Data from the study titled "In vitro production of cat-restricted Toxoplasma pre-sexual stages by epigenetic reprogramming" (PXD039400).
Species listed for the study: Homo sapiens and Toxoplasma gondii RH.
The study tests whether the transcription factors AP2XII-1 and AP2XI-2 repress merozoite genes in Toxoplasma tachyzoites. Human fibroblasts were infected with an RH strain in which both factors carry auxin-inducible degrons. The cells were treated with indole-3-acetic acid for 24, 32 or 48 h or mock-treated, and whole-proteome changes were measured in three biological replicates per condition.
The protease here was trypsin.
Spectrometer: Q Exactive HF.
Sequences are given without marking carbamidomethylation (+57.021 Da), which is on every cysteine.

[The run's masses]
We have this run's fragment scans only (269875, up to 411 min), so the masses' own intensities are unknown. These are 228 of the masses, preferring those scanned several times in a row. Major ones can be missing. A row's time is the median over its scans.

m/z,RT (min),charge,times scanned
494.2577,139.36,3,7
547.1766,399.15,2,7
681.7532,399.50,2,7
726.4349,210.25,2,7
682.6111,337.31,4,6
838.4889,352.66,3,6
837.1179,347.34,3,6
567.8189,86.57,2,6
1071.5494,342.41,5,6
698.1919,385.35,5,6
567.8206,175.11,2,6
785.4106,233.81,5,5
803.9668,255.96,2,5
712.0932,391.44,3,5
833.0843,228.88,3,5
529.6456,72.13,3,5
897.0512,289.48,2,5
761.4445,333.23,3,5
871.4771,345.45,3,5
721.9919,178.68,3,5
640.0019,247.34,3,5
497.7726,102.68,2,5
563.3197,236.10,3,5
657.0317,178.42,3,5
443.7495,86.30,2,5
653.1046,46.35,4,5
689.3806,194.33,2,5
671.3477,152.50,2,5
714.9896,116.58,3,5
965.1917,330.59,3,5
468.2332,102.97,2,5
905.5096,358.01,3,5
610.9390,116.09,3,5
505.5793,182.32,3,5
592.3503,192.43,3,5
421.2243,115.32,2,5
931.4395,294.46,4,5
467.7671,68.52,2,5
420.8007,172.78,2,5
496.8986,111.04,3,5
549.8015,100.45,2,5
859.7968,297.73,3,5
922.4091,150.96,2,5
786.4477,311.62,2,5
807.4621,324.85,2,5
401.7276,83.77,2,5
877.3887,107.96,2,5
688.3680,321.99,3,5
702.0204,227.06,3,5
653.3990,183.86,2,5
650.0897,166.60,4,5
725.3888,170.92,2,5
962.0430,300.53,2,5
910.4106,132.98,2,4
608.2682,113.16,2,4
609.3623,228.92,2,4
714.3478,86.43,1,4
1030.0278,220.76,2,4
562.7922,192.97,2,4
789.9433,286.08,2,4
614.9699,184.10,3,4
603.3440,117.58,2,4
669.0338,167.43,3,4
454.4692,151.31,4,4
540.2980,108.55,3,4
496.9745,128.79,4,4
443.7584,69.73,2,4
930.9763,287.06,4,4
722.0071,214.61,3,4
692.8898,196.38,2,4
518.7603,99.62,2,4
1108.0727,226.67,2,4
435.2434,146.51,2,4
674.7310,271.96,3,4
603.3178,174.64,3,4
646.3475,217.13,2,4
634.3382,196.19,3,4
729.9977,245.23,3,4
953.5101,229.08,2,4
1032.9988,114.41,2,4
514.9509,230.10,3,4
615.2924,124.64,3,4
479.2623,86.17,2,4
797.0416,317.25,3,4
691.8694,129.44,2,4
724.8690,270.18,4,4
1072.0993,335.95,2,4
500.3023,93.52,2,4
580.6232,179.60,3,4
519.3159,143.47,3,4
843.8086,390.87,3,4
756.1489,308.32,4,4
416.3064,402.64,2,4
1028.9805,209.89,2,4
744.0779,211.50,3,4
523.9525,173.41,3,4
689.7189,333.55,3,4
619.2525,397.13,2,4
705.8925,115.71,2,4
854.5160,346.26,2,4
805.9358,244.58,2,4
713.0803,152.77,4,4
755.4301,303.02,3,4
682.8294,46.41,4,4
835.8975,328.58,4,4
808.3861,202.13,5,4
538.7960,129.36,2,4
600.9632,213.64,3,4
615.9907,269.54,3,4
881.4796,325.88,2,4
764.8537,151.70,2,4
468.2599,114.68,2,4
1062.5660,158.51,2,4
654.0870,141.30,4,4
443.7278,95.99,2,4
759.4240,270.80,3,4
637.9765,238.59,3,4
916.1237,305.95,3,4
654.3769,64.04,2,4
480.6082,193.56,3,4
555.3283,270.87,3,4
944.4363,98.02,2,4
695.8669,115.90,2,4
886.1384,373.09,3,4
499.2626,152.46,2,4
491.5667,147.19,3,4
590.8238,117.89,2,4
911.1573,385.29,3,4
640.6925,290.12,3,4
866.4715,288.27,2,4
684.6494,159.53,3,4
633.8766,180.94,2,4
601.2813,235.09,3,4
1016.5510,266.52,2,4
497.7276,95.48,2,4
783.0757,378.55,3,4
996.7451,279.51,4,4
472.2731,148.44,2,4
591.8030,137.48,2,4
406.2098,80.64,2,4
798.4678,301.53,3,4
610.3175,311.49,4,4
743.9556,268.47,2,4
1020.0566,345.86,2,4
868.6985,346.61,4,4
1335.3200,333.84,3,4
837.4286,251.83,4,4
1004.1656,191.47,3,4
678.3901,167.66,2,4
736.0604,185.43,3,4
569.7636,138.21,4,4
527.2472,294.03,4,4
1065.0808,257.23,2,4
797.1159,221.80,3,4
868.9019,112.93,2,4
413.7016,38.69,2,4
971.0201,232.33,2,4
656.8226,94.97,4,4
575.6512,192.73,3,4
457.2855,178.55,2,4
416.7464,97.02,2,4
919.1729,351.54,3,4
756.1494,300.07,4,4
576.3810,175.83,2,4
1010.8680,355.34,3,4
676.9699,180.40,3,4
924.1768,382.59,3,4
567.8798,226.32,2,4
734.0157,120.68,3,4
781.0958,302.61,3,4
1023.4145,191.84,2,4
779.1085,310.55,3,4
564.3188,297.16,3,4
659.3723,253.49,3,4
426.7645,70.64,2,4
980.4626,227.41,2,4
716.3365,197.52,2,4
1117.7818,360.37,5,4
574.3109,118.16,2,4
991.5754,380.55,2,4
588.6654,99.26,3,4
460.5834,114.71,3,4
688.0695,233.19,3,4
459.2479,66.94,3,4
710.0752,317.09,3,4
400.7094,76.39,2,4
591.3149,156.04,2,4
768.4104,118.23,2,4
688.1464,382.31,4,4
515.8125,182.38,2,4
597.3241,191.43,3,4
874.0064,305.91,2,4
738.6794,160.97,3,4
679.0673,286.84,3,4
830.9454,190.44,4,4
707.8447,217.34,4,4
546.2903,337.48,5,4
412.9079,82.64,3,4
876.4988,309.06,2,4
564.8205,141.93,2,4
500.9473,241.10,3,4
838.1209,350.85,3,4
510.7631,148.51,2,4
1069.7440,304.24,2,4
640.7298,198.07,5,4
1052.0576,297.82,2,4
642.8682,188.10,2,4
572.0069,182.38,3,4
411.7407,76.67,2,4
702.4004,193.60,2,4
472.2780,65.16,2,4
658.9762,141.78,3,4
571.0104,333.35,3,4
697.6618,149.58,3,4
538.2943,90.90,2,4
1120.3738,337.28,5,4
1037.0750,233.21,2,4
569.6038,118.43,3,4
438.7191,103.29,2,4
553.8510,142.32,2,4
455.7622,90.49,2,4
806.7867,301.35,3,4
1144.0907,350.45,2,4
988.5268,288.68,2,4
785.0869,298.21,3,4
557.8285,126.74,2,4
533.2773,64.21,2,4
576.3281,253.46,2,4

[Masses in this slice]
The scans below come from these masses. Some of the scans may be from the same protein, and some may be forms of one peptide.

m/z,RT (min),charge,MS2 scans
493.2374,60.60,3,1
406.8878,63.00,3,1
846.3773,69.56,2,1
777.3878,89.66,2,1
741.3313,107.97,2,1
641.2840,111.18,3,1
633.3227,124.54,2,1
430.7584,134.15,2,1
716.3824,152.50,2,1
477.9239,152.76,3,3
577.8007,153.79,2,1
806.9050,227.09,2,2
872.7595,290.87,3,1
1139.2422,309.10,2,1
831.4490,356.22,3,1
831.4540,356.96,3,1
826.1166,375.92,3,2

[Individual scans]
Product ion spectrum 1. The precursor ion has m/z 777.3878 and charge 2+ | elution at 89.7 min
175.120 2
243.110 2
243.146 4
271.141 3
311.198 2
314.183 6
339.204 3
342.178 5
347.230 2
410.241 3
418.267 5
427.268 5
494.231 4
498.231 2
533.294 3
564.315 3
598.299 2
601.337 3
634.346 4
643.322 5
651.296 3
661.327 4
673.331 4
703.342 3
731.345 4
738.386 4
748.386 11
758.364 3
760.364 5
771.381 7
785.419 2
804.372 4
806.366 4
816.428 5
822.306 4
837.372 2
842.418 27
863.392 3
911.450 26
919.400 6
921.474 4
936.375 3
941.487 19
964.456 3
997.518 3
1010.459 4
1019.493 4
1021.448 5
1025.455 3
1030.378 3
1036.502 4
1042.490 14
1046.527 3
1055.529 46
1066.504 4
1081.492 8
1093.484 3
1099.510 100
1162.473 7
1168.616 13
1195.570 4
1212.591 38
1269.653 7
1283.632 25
Peptide: GGGVALGMYNTDASIK
P(correct): 99%
From: isocitrate dehydrogenase (NADP(+)) (BN1205_086250, A0A0F7UZR3, Toxoplasma gondii)
Peak identities: {"243.146": "a4", "271.141": "b4", "314.183": "a5", "342.178": "b5", "347.230": "y3", "418.267": "y4", "533.294": "y5", "634.346": "y6", "643.322": "b8", "748.386": "y7", "911.450": "y8", "1025.455": "y9-NH3", "1042.490": "y9", "1081.492": "y10-H2O", "1099.510": "y10", "1195.570": "y11-NH3", "1212.591": "y11", "1283.632": "y12"}

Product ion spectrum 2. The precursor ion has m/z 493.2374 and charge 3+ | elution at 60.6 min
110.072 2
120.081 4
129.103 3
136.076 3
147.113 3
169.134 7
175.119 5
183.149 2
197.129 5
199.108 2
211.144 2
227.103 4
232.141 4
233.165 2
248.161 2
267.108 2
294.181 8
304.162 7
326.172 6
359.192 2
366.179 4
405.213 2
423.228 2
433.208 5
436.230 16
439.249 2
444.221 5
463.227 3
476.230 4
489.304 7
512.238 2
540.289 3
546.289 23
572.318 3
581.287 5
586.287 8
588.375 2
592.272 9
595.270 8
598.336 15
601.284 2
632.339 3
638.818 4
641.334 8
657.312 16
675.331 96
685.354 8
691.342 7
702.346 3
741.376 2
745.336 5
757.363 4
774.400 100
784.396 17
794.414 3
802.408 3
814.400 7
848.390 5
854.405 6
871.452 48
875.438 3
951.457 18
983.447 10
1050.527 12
Peptide: SNPEVHEVYEFK
P(correct): 99%
From: isocitrate dehydrogenase (NADP(+)) (BN1205_086250, A0A0F7UZR3, Toxoplasma gondii)
Peak identities: {"110.072": "imm. H", "120.081": "imm. F", "129.103": "y1-H2O", "136.076": "imm. Y", "147.113": "y1", "294.181": "y2", "405.213": "y3-H2O", "423.228": "y3", "476.230": "y7 2+", "581.287": "y9-H2O 2+", "586.287": "y4", "638.818": "y10 2+", "685.354": "y5", "814.400": "y6", "951.457": "y7", "1050.527": "y8"}
Probably mixed in: LPVEIEER, charge 2, m/z 492.77; its peaks: y1 175.119, b2 211.144, y2 304.162, y4 546.289, y5 675.331, y6 774.400, y7 871.452

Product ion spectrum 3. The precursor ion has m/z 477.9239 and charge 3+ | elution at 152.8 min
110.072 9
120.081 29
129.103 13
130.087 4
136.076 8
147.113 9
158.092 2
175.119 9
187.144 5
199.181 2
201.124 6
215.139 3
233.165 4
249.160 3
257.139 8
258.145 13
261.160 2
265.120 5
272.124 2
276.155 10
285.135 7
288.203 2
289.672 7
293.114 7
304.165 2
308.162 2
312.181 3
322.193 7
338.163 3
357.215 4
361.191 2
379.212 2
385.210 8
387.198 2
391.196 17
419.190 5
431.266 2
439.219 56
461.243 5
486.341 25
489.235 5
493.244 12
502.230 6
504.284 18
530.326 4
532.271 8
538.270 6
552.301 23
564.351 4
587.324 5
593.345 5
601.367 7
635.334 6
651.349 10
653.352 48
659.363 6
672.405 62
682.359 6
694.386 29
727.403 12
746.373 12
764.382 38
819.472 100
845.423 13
Peptide: FKDIFQTIYEK
P(correct): 99%
From: isocitrate dehydrogenase (NADP(+)) (BN1205_086250, A0A0F7UZR3, Toxoplasma gondii)
Peak identities: {"120.081": "imm. F", "129.103": "y1-H2O", "130.087": "y1-NH3", "136.076": "imm. Y", "147.113": "y1", "258.145": "y2-H2O", "276.155": "y2", "357.215": "int. KDI", "391.196": "b3", "439.219": "y3", "504.284": "b4", "552.301": "y4", "635.334": "y5-H2O", "651.349": "b5", "653.352": "y5", "764.382": "y6-NH3"}

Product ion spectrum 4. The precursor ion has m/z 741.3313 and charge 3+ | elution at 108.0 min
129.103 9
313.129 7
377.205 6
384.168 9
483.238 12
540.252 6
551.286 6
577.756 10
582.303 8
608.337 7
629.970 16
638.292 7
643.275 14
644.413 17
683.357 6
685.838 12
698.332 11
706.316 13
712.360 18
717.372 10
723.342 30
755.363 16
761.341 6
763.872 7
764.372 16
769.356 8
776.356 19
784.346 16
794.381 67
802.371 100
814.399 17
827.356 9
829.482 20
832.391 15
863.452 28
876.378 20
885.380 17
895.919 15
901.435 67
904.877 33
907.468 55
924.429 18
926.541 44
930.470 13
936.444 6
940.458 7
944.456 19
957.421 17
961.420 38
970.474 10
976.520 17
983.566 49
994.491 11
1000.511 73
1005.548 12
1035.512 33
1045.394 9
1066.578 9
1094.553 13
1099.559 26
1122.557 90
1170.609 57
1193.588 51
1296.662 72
Peptide: GDKLTDRDYLCTEDFMDK
P(correct): 90%
From: isocitrate dehydrogenase (NADP(+)) (BN1205_086250, A0A0F7UZR3, Toxoplasma gondii)
Peak identities: {"129.103": "y1-H2O", "540.252": "y4", "784.346": "b13 2+", "885.380": "y7", "901.435": "b8", "904.877": "y14 2+", "961.420": "y15 2+", "1045.394": "y8"}

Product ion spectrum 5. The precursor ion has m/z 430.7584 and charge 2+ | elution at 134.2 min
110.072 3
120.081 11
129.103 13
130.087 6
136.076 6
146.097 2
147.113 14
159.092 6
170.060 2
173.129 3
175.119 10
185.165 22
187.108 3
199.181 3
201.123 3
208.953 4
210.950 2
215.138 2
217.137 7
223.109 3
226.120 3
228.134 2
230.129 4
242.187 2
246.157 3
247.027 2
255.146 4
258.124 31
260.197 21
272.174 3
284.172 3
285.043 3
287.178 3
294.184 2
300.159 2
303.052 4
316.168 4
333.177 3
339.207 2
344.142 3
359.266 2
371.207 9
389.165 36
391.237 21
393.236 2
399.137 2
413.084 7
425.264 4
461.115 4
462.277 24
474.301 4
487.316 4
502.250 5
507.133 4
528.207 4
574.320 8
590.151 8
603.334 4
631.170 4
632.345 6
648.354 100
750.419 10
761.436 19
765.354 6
Peptide: VIWAMIK
P(correct): 99%
From: isocitrate dehydrogenase (NADP(+)) (BN1205_086250, A0A0F7UZR3, Toxoplasma gondii)
Peak identities: {"129.103": "y1-H2O", "130.087": "y1-NH3", "147.113": "y1", "159.092": "imm. W", "185.165": "a2", "230.129": "int. WA-CO", "242.187": "y2-H2O", "258.124": "int. WA", "260.197": "y2", "316.168": "y5-NH3 2+", "371.207": "int. IWA", "389.165": "int. WAM", "391.237": "y3", "462.277": "y4", "502.250": "int. IWAM", "648.354": "y5", "761.436": "y6"}

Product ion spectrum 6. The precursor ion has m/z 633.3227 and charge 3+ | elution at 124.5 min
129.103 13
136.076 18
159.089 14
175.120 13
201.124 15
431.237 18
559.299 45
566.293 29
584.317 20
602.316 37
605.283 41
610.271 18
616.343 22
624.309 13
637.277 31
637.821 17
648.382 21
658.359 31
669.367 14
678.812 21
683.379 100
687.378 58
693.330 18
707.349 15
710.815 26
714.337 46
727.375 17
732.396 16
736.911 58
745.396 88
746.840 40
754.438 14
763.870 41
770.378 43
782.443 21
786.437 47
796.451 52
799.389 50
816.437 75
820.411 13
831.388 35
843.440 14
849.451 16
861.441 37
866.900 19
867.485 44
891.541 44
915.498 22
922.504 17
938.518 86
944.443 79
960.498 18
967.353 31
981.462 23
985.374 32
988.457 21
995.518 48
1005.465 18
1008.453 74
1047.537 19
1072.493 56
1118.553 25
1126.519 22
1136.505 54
Peptide: no confident match

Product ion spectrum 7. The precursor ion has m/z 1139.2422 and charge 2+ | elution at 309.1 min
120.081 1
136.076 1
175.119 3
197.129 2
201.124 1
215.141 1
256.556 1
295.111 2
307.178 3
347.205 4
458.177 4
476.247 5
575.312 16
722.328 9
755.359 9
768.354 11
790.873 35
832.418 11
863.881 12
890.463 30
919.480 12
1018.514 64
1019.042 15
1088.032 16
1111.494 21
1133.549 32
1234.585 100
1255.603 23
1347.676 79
Peptide: none found
A peptide near this m/z would explain some peaks: FAAQAAHQGTASQYFM(ox)LLLLTDGAVTDVEATR, charge 3, m/z 1138.24; its peaks: y1 175.119, y3 347.205, y4 476.247, y5 575.312, y8 890.463, y10 1018.514, y11 1133.549, y12 1234.585, y13 1347.676

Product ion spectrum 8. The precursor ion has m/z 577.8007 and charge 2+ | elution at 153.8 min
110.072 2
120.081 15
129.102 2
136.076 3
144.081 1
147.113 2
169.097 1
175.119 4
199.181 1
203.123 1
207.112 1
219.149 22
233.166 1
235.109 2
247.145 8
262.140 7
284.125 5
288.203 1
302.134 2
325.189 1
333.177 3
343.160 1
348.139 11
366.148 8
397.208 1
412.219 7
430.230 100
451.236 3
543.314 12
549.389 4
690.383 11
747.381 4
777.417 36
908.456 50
Peptide: FVMSFIPADK
P(correct): 99%
From: isocitrate dehydrogenase (NADP(+)) (BN1205_086250, A0A0F7UZR3, Toxoplasma gondii)
Peak identities: {"120.081": "imm. F", "129.102": "y1-H2O", "147.113": "y1", "169.097": "int. PA", "207.112": "int. SF-CO", "219.149": "a2", "235.109": "int. SF", "247.145": "b2", "262.140": "y2", "284.125": "int. PAD", "333.177": "y3", "348.139": "int. MSF-H2O", "366.148": "int. MSF", "397.208": "int. IPAD", "412.219": "y4-H2O", "430.230": "y4", "543.314": "y5", "690.383": "y6", "777.417": "y7", "908.456": "y8"}

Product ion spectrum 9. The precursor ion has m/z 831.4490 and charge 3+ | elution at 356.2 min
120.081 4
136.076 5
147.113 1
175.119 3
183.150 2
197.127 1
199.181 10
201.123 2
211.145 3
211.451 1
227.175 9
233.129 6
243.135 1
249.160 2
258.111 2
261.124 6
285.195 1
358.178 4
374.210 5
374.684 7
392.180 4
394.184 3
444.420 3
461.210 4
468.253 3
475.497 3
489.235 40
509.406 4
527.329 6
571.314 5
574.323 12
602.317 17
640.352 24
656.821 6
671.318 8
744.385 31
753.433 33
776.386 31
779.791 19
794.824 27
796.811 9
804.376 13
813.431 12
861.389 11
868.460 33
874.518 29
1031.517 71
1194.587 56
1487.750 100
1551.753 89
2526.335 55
Peptide: LILPYLDIPLM(ox)YYDLSIQHR
P(correct): 90%
From: isocitrate dehydrogenase (NADP(+)) (BN1205_086250, A0A0F7UZR3, Toxoplasma gondii)
Peak identities: {"136.076": "imm. Y", "175.119": "y1", "183.150": "int. LP-CO", "199.181": "a2", "201.123": "int. LS", "211.145": "int. LP", "227.175": "b2", "233.129": "int. PY-CO", "261.124": "int. PY", "358.178": "int. PLM(ox)", "374.210": "int. LPY", "392.180": "int. YLD", "489.235": "int. PYLD", "602.317": "int. PYLDI", "640.352": "y5", "671.318": "y10 2+", "744.385": "y12-CH4SO 2+", "753.433": "y6", "776.386": "y12 2+", "868.460": "y7", "1031.517": "y8", "1194.587": "y9", "1551.753": "y12"}

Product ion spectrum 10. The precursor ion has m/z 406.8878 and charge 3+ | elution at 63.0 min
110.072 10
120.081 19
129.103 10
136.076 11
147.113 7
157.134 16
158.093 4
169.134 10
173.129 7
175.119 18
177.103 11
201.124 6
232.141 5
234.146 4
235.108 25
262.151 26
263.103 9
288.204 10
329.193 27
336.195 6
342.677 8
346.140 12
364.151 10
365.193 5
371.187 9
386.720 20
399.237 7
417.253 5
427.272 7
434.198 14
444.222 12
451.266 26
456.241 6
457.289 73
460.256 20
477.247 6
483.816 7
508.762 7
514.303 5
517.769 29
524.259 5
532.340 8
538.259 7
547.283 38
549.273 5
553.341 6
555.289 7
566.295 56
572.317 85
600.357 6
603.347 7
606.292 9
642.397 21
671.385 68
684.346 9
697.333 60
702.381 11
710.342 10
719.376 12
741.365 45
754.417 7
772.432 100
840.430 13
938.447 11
Peptide: ALDFTVDKPGR
P(correct): 99%
From: isocitrate dehydrogenase (NADP(+)) (BN1205_086250, A0A0F7UZR3, Toxoplasma gondii)
Peak identities: {"120.081": "imm. F", "157.134": "a2", "158.093": "y1-NH3", "173.129": "int. TV-CO", "175.119": "y1", "201.124": "int. TV", "232.141": "y2", "235.108": "int. DF-CO", "263.103": "int. DF", "329.193": "y3", "336.195": "y6 2+", "346.140": "int. DFT-H2O", "364.151": "int. DFT", "386.720": "y7 2+", "457.289": "y4", "460.256": "y8 2+", "508.762": "y9-H2O 2+", "517.769": "y9 2+", "555.289": "y5-NH3", "572.317": "y5", "671.385": "y6", "754.417": "y7-H2O", "772.432": "y7"}

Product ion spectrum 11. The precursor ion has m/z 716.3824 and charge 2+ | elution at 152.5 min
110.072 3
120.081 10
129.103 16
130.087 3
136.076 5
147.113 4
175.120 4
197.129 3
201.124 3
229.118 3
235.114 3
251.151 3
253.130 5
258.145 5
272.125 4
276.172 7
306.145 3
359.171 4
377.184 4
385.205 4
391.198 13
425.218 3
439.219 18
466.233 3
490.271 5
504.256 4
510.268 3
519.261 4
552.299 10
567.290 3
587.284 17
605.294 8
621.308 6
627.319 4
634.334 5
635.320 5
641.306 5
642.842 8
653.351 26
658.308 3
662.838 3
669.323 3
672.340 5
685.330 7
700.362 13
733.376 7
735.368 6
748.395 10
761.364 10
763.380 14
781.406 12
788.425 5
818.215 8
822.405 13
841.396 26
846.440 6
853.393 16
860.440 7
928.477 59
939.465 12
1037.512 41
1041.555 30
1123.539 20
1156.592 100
The same neutral mass as scan 3, at another charge and at about the same time. Shared peaks include scan 3's b3, y1, y3, y4 and y5.
Peptide: FKDIFQTIYEK
P(correct): 99%
From: isocitrate dehydrogenase (NADP(+)) (BN1205_086250, A0A0F7UZR3, Toxoplasma gondii)
Peak identities: {"120.081": "imm. F", "129.103": "y1-H2O", "130.087": "y1-NH3", "136.076": "imm. Y", "147.113": "y1", "201.124": "int. DI-CO", "229.118": "int. DI", "258.145": "y2-H2O", "276.172": "b2", "359.171": "int. FQT-H2O", "377.184": "int. FQT", "391.198": "b3", "439.219": "y3", "552.299": "y4", "634.334": "b5-NH3", "642.842": "y10 2+", "653.351": "y5", "781.406": "y6", "928.477": "y7", "1041.555": "y8", "1156.592": "b9"}

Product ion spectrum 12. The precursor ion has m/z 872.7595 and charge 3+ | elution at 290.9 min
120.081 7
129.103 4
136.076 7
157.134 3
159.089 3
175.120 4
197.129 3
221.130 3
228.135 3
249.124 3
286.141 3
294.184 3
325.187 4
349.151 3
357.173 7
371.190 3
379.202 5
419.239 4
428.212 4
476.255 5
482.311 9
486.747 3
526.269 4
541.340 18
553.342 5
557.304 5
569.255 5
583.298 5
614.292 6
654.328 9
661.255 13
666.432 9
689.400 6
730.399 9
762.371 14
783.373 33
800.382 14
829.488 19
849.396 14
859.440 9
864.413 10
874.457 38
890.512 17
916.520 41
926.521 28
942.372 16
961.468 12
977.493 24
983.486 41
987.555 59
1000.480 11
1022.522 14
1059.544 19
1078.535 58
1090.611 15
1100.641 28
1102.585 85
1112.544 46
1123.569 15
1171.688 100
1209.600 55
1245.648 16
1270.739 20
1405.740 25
Peptide: LKEFVEALEDACVETVEAGFMTK
P(correct): 90%
From: isocitrate dehydrogenase (NADP(+)) (BN1205_086250, A0A0F7UZR3, Toxoplasma gondii)
Peak identities: {"120.081": "imm. F", "129.103": "y1-H2O", "379.202": "y3", "526.269": "y4", "583.298": "y5", "654.328": "y6", "783.373": "y7", "864.413": "y8-H2O", "983.486": "y9", "1112.544": "y10", "1245.648": "b11"}

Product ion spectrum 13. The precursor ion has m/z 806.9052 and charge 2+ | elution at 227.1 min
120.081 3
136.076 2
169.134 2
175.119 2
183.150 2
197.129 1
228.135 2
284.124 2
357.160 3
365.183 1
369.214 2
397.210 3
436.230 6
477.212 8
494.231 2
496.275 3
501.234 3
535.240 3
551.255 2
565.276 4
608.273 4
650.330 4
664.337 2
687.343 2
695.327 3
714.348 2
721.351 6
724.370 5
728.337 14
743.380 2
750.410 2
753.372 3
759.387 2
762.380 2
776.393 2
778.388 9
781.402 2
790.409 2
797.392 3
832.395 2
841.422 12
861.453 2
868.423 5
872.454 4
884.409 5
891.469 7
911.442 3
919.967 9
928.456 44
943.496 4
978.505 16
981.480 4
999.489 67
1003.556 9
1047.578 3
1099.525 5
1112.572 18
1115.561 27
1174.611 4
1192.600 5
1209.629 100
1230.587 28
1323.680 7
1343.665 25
Peptide: TSTNPIASIYAW(diox)TR
P(correct): 90%
From: isocitrate dehydrogenase (NADP(+)) (BN1205_086250, A0A0F7UZR3, Toxoplasma gondii)
Peak identities: {"136.076": "imm. Y", "175.119": "y1", "369.214": "int. PIAS", "477.212": "y3-NH3", "494.231": "y3", "501.234": "b5", "565.276": "y4", "728.337": "y5", "841.422": "y6", "911.442": "y7-NH3", "928.456": "y7", "981.480": "y8-H2O", "999.489": "y8", "1112.572": "y9", "1192.600": "y10-NH3", "1209.629": "y10", "1323.680": "y11"}

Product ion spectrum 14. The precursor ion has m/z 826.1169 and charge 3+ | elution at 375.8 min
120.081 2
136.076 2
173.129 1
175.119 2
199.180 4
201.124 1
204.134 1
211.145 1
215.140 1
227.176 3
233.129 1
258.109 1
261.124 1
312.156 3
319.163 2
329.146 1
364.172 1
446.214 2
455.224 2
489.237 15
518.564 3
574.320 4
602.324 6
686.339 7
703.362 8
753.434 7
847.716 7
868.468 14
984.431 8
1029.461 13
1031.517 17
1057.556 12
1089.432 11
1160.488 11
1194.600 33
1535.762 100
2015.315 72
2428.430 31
Compared with scan 9, the neutral mass is about 16.00 Da lighter. Recurring here: scan 9's b2, y1, y6, y7, y8 and y9. Moved by the same mass: scan 9's y12 to 1535.762.
Peptide: LILPYLDIPLMYYDLSIQHR
P(correct): 90%
From: isocitrate dehydrogenase (NADP(+)) (BN1205_086250, A0A0F7UZR3, Toxoplasma gondii)
Peak identities: {"136.076": "imm. Y", "173.129": "int. LS-CO", "175.119": "y1", "199.180": "a2", "201.124": "int. LS", "211.145": "int. LP", "227.176": "b2", "233.129": "int. PY-CO", "261.124": "int. PY", "489.237": "int. PYLD", "602.324": "int. PYLDI", "753.434": "y6", "868.468": "y7", "1031.517": "y8", "1194.600": "y9", "1535.762": "y12"}

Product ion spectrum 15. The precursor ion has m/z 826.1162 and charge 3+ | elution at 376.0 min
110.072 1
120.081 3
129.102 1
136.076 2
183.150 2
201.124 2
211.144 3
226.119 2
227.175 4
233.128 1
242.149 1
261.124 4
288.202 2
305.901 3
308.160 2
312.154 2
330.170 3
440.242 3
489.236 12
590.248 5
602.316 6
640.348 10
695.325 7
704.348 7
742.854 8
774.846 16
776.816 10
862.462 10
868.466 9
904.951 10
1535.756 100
Same precursor as scan 14 and at about the same time. Shared peaks include that scan's b2, y7 and y12.
Peptide: LILPYLDIPLMYYDLSIQHR
P(correct): 90%
From: isocitrate dehydrogenase (NADP(+)) (BN1205_086250, A0A0F7UZR3, Toxoplasma gondii)
Peak identities: {"110.072": "imm. H", "136.076": "imm. Y", "183.150": "int. LP-CO", "201.124": "int. LS", "211.144": "int. LP", "227.175": "b2", "233.128": "int. PY-CO", "242.149": "int. IQ", "261.124": "int. PY", "440.242": "y3", "489.236": "int. PYLD", "602.316": "int. PYLDI", "640.348": "y5", "868.466": "y7", "1535.756": "y12"}

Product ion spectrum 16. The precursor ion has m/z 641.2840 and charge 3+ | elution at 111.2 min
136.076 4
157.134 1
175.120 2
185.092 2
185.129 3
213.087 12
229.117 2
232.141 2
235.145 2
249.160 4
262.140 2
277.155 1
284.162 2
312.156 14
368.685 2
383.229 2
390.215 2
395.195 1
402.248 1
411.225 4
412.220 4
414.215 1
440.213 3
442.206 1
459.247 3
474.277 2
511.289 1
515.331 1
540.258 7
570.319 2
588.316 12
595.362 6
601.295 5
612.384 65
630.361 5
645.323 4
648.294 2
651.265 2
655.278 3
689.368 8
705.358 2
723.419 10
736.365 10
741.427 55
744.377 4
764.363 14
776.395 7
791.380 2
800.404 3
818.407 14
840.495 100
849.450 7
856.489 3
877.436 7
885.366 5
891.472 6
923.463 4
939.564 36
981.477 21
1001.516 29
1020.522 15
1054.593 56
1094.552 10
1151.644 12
Compared with scan 4, the neutral mass is about 300.14 Da lighter. Recurring here: that scan's y4 and y7. Shifted by that mass: that scan's b8 to 601.295 (b5 here).
Peptide: LTDRDYLCTEDFMDK
P(correct): 90%
From: isocitrate dehydrogenase (NADP(+)) (BN1205_086250, A0A0F7UZR3, Toxoplasma gondii)
Peak identities: {"136.076": "imm. Y", "262.140": "y2", "312.156": "b3-H2O", "540.258": "y4", "601.295": "b5", "655.278": "y5", "736.365": "a6", "764.363": "b6", "849.450": "a7", "877.436": "b7", "885.366": "y7"}

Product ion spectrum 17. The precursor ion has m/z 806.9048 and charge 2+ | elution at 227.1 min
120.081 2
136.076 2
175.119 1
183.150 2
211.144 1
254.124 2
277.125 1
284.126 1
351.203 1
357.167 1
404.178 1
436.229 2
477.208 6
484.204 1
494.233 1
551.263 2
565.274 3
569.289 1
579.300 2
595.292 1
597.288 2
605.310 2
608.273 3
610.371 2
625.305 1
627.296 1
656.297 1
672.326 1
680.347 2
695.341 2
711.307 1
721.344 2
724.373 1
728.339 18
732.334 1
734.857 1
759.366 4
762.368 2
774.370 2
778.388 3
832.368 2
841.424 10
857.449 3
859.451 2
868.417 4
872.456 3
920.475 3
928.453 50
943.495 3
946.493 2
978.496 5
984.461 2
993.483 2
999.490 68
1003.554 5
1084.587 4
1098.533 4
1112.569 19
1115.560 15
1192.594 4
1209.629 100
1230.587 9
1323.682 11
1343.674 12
The same precursor as scan 13 and at about the same time. The peaks in common include scan 13's y4, y5, y6, y7, y8, y9, y10 and y11.
Peptide: TSTNPIASIYAW(diox)TR
P(correct): 90%
From: isocitrate dehydrogenase (NADP(+)) (BN1205_086250, A0A0F7UZR3, Toxoplasma gondii)
Peak identities: {"136.076": "imm. Y", "175.119": "y1", "183.150": "int. PI-CO", "211.144": "int. PI", "404.178": "b4", "477.208": "y3-NH3", "484.204": "b5-NH3", "494.233": "y3", "565.274": "y4", "597.288": "b6-NH3", "711.307": "y5-NH3", "728.339": "y5", "841.424": "y6", "928.453": "y7", "999.490": "y8", "1112.569": "y9", "1192.594": "y10-NH3", "1209.629": "y10", "1323.682": "y11"}

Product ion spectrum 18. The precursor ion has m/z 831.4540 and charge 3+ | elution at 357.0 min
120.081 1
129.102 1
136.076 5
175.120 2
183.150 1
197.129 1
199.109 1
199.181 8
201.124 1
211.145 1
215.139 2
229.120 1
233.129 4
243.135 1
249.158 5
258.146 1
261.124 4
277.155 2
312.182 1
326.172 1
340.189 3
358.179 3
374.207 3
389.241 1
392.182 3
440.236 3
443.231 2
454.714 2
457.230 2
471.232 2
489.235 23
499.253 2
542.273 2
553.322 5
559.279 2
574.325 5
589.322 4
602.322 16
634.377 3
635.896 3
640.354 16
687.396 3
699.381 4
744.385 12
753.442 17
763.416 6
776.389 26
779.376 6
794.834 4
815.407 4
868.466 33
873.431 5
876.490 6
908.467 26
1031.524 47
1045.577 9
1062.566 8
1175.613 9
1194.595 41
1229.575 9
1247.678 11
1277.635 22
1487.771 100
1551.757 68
Same precursor as scan 9. Shared peaks include scan 9's y1, y5, y6, y7, y8, y9, y12 and y12 2+.
Peptide: LILPYLDIPLM(ox)YYDLSIQHR
P(correct): 90%
From: isocitrate dehydrogenase (NADP(+)) (BN1205_086250, A0A0F7UZR3, Toxoplasma gondii)
Peak identities: {"136.076": "imm. Y", "175.120": "y1", "183.150": "int. LP-CO", "199.181": "a2", "201.124": "int. LS", "211.145": "int. LP", "229.120": "int. LD", "233.129": "int. PY-CO", "249.158": "int. YL-CO", "261.124": "int. PY", "277.155": "int. YL", "312.182": "y2", "326.172": "int. DIP", "358.179": "int. PLM(ox)", "374.207": "int. LPY", "392.182": "int. YLD", "440.236": "y3", "489.235": "int. PYLD", "553.322": "y4", "602.322": "int. PYLDI", "640.354": "y5", "744.385": "y12-CH4SO 2+", "753.442": "y6", "776.389": "y12 2+", "868.466": "y7", "1031.524": "y8", "1194.595": "y9", "1277.635": "y10-CH4SO", "1487.771": "y12-CH4SO", "1551.757": "y12"}

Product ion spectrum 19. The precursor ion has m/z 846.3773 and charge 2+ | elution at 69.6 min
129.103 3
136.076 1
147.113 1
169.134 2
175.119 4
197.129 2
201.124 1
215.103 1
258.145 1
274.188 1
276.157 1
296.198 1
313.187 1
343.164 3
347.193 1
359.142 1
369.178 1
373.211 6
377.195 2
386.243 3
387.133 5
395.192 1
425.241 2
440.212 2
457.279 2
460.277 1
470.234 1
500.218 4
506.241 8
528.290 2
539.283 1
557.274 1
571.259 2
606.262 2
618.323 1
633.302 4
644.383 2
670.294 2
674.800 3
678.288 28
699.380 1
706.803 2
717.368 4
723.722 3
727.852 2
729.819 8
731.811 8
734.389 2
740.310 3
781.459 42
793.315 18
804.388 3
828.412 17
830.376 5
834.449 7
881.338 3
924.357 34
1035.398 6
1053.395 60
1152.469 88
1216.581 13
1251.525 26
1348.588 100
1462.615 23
Peptide: VDQPVVEMDGDEMAR picked at isotope +1
P(correct): 99%
From: isocitrate dehydrogenase (NADP(+)) (BN1205_086250, A0A0F7UZR3, Toxoplasma gondii)
Peak identities: {"169.134": "int. PV-CO", "175.119": "y1", "197.129": "int. PV", "215.103": "b2", "296.198": "int. PVV", "343.164": "b3", "377.195": "y3", "425.241": "int. PVVE", "440.212": "b4", "506.241": "y4", "539.283": "b5", "674.800": "y12 2+", "678.288": "y6", "729.819": "y13-H2O 2+", "793.315": "y7", "924.357": "y8", "1035.398": "y9-H2O", "1053.395": "y9", "1152.469": "y10", "1251.525": "y11", "1348.588": "y12"}

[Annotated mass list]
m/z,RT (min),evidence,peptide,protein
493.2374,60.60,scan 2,SNPEVHEVYEFK,isocitrate dehydrogenase (NADP(+)) (A0A0F7UZR3)
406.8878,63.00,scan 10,ALDFTVDKPGR,isocitrate dehydrogenase (NADP(+)) (A0A0F7UZR3)
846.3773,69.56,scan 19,VDQPVVEMDGDEMAR picked at isotope +1,isocitrate dehydrogenase (NADP(+)) (A0A0F7UZR3)
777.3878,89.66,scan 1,GGGVALGMYNTDASIK,isocitrate dehydrogenase (NADP(+)) (A0A0F7UZR3)
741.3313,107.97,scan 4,GDKLTDRDYLCTEDFMDK,isocitrate dehydrogenase (NADP(+)) (A0A0F7UZR3)
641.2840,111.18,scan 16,LTDRDYLCTEDFMDK,isocitrate dehydrogenase (NADP(+)) (A0A0F7UZR3)
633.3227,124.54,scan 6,unlabelled,-
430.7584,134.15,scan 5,VIWAMIK,isocitrate dehydrogenase (NADP(+)) (A0A0F7UZR3)
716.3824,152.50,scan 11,FKDIFQTIYEK,isocitrate dehydrogenase (NADP(+)) (A0A0F7UZR3)
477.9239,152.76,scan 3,FKDIFQTIYEK,isocitrate dehydrogenase (NADP(+)) (A0A0F7UZR3)
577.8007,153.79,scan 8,FVMSFIPADK,isocitrate dehydrogenase (NADP(+)) (A0A0F7UZR3)
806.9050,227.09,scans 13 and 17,TSTNPIASIYAW(diox)TR,isocitrate dehydrogenase (NADP(+)) (A0A0F7UZR3)
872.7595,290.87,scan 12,LKEFVEALEDACVETVEAGFMTK,isocitrate dehydrogenase (NADP(+)) (A0A0F7UZR3)
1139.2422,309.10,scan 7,unlabelled,-
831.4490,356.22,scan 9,LILPYLDIPLM(ox)YYDLSIQHR,isocitrate dehydrogenase (NADP(+)) (A0A0F7UZR3)
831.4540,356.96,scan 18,LILPYLDIPLM(ox)YYDLSIQHR,isocitrate dehydrogenase (NADP(+)) (A0A0F7UZR3)
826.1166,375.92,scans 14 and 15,LILPYLDIPLMYYDLSIQHR,isocitrate dehydrogenase (NADP(+)) (A0A0F7UZR3)

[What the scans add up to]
- Scans 1, 2, 3, 4, 5, 8, 9, 10, 11, 12, 13, 14, 15, 16, 17, 18 and 19: 12 peptides of isocitrate dehydrogenase (NADP(+)) (BN1205_086250, A0A0F7UZR3, Toxoplasma gondii). These scans cover residues 184-205, 208-227, 319-367, 400-410, 502-515, 529-551 and 559-576 of its 594 residues.